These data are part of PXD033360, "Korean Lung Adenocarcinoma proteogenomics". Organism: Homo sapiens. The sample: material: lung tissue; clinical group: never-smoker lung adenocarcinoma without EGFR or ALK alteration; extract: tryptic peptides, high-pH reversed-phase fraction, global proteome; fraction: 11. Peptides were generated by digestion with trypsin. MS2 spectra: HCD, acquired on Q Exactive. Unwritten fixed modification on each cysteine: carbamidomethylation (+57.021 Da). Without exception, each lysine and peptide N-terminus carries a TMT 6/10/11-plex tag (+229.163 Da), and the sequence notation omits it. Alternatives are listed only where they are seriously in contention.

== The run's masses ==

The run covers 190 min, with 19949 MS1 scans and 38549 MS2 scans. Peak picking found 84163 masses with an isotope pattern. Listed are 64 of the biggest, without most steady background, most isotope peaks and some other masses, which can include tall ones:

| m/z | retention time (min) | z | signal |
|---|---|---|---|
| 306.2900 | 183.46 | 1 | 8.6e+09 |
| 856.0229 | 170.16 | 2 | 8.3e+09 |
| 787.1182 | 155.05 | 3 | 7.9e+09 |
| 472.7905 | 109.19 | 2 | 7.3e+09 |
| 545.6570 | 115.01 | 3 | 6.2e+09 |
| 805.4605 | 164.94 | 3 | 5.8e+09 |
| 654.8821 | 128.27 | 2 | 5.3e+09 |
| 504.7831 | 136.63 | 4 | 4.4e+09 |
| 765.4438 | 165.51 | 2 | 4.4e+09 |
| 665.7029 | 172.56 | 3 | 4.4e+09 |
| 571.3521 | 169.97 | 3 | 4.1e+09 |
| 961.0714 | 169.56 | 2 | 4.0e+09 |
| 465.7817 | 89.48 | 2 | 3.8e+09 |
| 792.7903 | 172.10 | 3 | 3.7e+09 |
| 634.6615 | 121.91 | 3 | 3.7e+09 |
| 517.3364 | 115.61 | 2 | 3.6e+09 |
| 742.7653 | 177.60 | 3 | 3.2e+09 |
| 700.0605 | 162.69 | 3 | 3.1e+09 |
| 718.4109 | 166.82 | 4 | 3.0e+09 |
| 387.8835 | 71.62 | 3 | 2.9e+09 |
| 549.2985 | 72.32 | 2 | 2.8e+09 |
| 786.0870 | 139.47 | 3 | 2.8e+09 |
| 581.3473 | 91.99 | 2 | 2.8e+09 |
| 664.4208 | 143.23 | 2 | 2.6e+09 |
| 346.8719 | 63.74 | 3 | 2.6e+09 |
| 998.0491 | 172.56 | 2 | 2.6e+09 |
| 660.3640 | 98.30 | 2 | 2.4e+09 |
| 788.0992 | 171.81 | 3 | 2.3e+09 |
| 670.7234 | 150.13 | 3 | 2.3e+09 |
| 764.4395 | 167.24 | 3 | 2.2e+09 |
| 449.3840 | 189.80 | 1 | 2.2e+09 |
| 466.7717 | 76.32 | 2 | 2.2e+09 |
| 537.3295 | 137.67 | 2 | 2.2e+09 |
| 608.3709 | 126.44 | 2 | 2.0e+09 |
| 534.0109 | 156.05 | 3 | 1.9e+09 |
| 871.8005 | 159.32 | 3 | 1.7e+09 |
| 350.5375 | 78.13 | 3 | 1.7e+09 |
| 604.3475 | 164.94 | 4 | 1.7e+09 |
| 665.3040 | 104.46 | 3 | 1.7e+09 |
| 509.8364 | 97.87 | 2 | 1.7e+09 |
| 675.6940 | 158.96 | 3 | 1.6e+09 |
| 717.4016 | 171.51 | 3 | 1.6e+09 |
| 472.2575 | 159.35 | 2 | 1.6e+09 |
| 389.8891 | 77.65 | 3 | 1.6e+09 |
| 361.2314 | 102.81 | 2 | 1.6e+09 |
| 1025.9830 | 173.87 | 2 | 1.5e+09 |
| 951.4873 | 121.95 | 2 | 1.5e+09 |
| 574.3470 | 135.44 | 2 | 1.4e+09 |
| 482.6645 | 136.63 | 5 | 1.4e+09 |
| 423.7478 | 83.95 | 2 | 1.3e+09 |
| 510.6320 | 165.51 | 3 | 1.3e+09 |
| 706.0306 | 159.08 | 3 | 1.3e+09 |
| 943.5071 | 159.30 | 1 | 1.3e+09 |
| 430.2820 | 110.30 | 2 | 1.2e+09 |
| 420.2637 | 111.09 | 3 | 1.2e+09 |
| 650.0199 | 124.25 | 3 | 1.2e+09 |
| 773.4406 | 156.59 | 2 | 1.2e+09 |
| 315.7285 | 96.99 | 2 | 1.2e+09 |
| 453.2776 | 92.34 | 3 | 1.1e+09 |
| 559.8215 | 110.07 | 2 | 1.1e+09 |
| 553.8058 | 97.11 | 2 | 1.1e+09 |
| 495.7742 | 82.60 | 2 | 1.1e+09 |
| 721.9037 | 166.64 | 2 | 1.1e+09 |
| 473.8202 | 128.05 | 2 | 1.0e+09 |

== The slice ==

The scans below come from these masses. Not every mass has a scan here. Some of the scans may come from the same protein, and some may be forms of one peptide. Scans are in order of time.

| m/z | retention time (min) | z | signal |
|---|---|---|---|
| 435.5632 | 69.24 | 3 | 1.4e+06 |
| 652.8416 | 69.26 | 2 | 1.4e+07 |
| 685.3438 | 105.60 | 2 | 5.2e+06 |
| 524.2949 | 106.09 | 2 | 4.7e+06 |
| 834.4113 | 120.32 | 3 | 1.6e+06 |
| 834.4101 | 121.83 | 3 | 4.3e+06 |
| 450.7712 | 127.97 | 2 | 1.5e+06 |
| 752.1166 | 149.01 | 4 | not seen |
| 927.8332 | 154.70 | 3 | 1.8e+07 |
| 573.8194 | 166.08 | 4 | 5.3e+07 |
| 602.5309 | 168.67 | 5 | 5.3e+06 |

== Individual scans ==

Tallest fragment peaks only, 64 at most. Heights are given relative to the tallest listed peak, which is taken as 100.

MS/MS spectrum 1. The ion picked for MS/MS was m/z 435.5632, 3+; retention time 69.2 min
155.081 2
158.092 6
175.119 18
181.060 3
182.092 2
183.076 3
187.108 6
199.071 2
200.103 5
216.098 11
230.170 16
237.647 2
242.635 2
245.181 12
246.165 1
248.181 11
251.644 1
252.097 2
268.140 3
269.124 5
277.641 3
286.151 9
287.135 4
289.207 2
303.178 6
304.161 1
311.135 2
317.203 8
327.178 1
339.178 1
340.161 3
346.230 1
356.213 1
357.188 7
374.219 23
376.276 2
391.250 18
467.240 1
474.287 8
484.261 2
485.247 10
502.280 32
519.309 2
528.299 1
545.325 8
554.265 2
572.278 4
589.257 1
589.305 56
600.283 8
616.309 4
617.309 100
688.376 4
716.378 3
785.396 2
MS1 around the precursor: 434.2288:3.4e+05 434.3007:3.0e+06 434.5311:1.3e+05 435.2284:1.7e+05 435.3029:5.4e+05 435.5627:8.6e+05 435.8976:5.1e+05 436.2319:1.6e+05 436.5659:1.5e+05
Assignments:
b4: 617.309
y5: 589.305
b3: 502.280
b2: 374.219
y1: 175.119
intact tag: 230.170
internal SQ: 216.098
y2-NH3: 286.151
b1: 317.203
b4-NH3: 600.283
a3: 474.287
y3-NH3: 357.188
internal VS: 187.108
y2: 303.178
y1-NH3: 158.092
internal QA: 200.103
internal SQA-H2O: 269.124
internal SQA: 287.135
y5-NH3: 572.278
y6: 688.376
b5: 716.378
b6-H2O: 785.396
a1: 289.207
y4-H2O: 484.261
b2-H2O: 356.213
a2: 346.230
Candidates:
- SGQDVSQAQR 99%
From: Putative neutrophil cytosol factor 1B (NCF1B, A6NI72) (or a close relative)

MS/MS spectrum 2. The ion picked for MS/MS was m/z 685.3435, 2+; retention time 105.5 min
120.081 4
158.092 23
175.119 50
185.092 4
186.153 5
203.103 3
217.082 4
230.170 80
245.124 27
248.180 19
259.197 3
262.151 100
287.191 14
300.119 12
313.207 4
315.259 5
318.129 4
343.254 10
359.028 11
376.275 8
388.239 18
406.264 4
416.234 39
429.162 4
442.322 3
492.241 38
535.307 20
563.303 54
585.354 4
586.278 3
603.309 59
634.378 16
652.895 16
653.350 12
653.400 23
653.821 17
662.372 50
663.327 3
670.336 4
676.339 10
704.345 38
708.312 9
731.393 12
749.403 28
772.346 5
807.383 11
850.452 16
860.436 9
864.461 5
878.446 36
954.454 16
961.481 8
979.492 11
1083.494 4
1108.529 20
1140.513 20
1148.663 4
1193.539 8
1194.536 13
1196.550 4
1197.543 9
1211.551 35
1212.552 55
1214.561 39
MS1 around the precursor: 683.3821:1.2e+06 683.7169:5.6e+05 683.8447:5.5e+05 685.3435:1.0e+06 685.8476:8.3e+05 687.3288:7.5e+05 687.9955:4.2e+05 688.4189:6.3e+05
Assignments:
y2: 262.151
intact tag: 230.170
b3: 563.303
y1: 175.119
b4: 662.372
b2: 416.234
y4: 492.241
b6: 878.446
b5: 749.403
y2-NH3: 245.124
y1-NH3: 158.092
b8: 1108.529
a3: 535.307
a2: 388.239
y8: 954.454
a6: 850.452
a4: 634.378
b1: 287.191
b5-H2O: 731.393
internal SET-H2O: 300.119
b7: 979.492
y7: 807.383
precursor-H2O++: 676.339
b6-H2O: 860.436
y6: 708.312
b7-H2O: 961.481
y9: 1083.494
internal SET: 318.129
internal SE: 217.082
F immonium: 120.081
a1: 259.197
Candidates:
- GEFVSETESR 99%
From: Fibrinogen alpha chain (FGA, P02671)

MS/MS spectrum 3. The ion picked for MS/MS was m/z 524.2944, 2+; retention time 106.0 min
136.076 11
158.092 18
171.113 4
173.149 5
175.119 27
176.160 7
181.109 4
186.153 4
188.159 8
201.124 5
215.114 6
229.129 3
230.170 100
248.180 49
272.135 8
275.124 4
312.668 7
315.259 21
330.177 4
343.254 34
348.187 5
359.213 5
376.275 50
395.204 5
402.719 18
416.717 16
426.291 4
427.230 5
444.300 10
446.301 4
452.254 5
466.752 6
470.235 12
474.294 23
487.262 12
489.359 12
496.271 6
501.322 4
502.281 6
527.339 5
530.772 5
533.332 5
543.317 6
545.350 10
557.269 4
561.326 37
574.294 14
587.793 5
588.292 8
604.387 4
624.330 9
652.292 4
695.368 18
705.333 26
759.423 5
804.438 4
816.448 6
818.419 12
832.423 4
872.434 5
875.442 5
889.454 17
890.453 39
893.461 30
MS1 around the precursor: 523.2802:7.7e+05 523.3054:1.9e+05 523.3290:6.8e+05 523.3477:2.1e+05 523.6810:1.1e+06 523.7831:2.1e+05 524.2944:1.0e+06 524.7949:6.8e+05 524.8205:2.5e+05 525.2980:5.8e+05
Assignments:
intact tag: 230.170
b3: 561.326
b1: 343.254
y1: 175.119
y7: 705.333
b2: 474.294
a1: 315.259
y1-NH3: 158.092
y6: 574.294
y5: 487.262
y5-NH3: 470.235
y3-NH3: 272.135
y2-NH3: 215.114
b6: 816.448
b3-H2O: 543.317
b5: 759.423
a3: 533.332
y6-NH3: 557.269
a2: 446.301
Candidates:
- LMSPTGGR 99%
From: Protein transport protein Sec24A (SEC24A, O95486) (or a close relative)

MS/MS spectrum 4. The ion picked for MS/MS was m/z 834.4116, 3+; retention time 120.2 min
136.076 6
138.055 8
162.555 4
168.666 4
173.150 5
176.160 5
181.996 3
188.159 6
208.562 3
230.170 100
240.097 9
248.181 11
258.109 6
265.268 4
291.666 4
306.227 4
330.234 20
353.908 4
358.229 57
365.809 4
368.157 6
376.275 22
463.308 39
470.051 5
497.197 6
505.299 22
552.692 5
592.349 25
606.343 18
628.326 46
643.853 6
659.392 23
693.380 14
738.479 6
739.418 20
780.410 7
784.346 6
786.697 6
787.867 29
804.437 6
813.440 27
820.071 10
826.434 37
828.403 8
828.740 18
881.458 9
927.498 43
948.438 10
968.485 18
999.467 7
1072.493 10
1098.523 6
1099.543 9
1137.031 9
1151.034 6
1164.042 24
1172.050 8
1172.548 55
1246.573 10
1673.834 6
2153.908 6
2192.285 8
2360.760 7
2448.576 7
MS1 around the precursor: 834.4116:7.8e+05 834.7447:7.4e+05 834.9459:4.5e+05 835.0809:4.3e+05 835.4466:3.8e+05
Assignments:
intact tag: 230.170
b1: 358.229
y9++: 628.326
y6: 927.498
y2: 463.308
b12++: 787.867
y3: 592.349
y1: 376.275
b2: 505.299
a1: 330.234
y4: 739.418
precursor-NH3+++: 828.740
b3: 606.343
b7: 968.485
b4: 693.380
b9: 1246.573
y15++: 948.438
y17++: 1072.493
y8: 1099.543
b6: 881.458
precursor-H2O+++: 828.403
b5: 780.410
Y immonium: 136.076
Candidates:
- QFTSSTSYN(+0.98)RGDSTFESK 99%
From: Fibrinogen alpha chain (FGA, P02671)

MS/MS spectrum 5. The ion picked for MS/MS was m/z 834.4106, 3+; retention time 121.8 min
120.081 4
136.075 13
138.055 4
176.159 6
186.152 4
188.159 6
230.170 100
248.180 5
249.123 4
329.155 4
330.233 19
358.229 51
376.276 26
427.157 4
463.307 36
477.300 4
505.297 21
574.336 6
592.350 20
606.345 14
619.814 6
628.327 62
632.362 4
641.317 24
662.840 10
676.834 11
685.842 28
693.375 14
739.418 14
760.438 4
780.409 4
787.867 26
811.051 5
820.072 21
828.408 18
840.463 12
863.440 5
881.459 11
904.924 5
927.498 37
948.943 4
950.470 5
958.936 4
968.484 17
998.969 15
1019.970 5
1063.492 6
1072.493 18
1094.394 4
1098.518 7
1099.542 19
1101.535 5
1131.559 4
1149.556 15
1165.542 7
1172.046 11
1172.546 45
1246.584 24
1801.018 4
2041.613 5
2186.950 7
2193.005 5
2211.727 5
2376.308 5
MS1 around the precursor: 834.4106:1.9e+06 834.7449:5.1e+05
Same precursor as scan 4, but 2 min later. Recurring here: scan 4's y1, y2, y3, y4, y6, y8, y9++ and y17++.
Assignments:
intact tag: 230.170
y9++: 628.327
b1: 358.229
y6: 927.498
y2: 463.307
y10++: 685.842
y1: 376.276
b12++: 787.867
b9: 1246.584
b2: 505.297
y3: 592.350
y8: 1099.542
a1: 330.233
precursor-H2O+++: 828.408
y17++: 1072.493
b7: 968.484
y16++: 998.969
b4: 693.375
b3: 606.345
y4: 739.418
Y immonium: 136.075
y5: 840.463
b6: 881.459
y10-H2O++: 676.834
y9-NH3++: 619.814
y3-H2O: 574.336
b7-H2O: 950.470
b16++: 1019.970
b6-H2O: 863.440
y14++: 904.924
internal N(+0.98)RG: 329.155
b8: 1131.559
b5: 780.409
internal FT: 249.123
F immonium: 120.081
a2: 477.300
Candidates:
- QFTSSTSYN(+0.98)RGDSTFESK 99%
From: Fibrinogen alpha chain (FGA, P02671)

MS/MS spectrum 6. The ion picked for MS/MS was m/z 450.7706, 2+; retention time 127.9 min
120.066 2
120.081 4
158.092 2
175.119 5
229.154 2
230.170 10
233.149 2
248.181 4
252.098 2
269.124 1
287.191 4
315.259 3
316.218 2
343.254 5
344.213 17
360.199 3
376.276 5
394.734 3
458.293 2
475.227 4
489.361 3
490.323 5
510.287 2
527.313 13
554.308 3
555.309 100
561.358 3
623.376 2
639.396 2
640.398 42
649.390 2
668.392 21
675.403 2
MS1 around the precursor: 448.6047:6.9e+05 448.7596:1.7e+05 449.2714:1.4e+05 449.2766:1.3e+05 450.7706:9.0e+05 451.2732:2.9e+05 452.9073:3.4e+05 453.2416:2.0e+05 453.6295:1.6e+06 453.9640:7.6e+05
Assignments:
b4: 555.309
a5: 640.398
b5: 668.392
b2: 344.213
a4: 527.313
intact tag: 230.170
b1: 287.191
y2: 233.149
a2: 316.218
y1: 120.066
internal GPN: 269.124
Candidates:
- GGPNIIT 95%
From: Casein kinase II subunit alpha (CSNK2A1, P68400) (or a close relative)

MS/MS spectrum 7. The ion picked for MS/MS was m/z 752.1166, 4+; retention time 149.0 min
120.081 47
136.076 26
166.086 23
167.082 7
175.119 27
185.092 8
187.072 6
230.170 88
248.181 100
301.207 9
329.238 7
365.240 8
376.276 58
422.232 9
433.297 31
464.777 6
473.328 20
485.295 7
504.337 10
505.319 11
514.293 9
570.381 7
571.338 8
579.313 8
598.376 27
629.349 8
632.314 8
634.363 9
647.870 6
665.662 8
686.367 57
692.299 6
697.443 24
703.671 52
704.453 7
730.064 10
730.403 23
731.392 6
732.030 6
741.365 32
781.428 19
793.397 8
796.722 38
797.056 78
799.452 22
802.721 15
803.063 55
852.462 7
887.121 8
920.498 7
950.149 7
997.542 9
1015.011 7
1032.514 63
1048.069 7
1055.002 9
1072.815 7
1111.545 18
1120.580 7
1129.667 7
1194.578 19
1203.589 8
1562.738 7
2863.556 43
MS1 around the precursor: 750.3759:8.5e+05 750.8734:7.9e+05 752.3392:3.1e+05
Assignments: -
Candidates: unidentified

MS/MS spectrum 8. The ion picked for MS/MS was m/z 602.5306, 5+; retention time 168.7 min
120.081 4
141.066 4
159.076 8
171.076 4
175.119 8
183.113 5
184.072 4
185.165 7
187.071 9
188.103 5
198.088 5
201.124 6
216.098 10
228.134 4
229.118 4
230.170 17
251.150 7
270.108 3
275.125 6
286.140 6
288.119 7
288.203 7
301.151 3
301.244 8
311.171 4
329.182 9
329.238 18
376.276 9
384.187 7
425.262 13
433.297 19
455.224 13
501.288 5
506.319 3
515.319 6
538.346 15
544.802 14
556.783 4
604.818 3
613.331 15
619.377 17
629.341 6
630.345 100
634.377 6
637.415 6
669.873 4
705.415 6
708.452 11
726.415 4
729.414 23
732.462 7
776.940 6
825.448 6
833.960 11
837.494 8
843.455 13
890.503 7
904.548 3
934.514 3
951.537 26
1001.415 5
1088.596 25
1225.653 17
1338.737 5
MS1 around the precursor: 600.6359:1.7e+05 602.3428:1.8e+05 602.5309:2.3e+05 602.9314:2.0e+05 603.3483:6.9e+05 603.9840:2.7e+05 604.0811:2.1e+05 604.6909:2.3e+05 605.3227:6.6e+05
Assignments:
b3: 630.345
y8: 951.537
y9: 1088.596
b4: 729.414
b1: 329.238
intact tag: 230.170
y10: 1225.653
y4: 538.346
y10++: 613.331
y9++: 544.802
b5: 843.455
y3: 425.262
y6: 708.452
y14++: 833.960
internal NT: 216.098
internal GE: 187.071
internal LNT: 329.182
y1: 175.119
y7: 837.494
a1: 301.244
internal TG: 159.076
internal IH: 251.150
y15++: 890.503
y2: 288.203
internal TGE: 288.119
y13++: 776.940
internal GEV: 286.140
b2: 515.319
internal EV-CO: 201.124
internal HH: 275.125
y5: 637.415
b5-H2O: 825.448
internal NT-H2O: 198.088
internal NT-CO: 188.103
y11: 1338.737
internal LN: 228.134
y12++: 726.415
y11++: 669.873
internal LNT-H2O: 311.171
internal TG-H2O: 141.066
internal EV: 229.118
internal TGE-H2O: 270.108
y8-NH3: 934.514
y10-NH3++: 604.818
Candidates:
- VWDVNTGEVLNTLIHHNEAVLHLR 99%
From: F-box/WD repeat-containing protein 11 (FBXW11, Q9UKB1)

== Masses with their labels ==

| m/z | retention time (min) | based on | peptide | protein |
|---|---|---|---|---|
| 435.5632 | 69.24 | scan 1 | SGQDVSQAQR | NCF1B (or a close relative) |
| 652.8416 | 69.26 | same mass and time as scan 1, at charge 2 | SGQDVSQAQR | NCF1B (or a close relative) |
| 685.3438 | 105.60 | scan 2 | GEFVSETESR | FGA |
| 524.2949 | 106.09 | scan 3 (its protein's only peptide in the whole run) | LMSPTGGR | SEC24A (or a close relative) (rests on one peptide) |
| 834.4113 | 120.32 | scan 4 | QFTSSTSYN(+0.98)RGDSTFESK | FGA |
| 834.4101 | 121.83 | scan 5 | QFTSSTSYN(+0.98)RGDSTFESK | FGA |
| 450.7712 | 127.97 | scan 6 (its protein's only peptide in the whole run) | GGPNIIT | CSNK2A1 (or a close relative) (rests on one peptide) |
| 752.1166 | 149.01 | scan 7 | unknown | - |
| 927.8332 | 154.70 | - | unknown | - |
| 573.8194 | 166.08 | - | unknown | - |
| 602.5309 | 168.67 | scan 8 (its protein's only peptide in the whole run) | VWDVNTGEVLNTLIHHNEAVLHLR | FBXW11 (rests on one peptide) |

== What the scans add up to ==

- Scans 2, 4 and 5: 2 peptides of Fibrinogen alpha chain (FGA, P02671). These scans cover residues 538-547 and 582-599 of its 866 residues.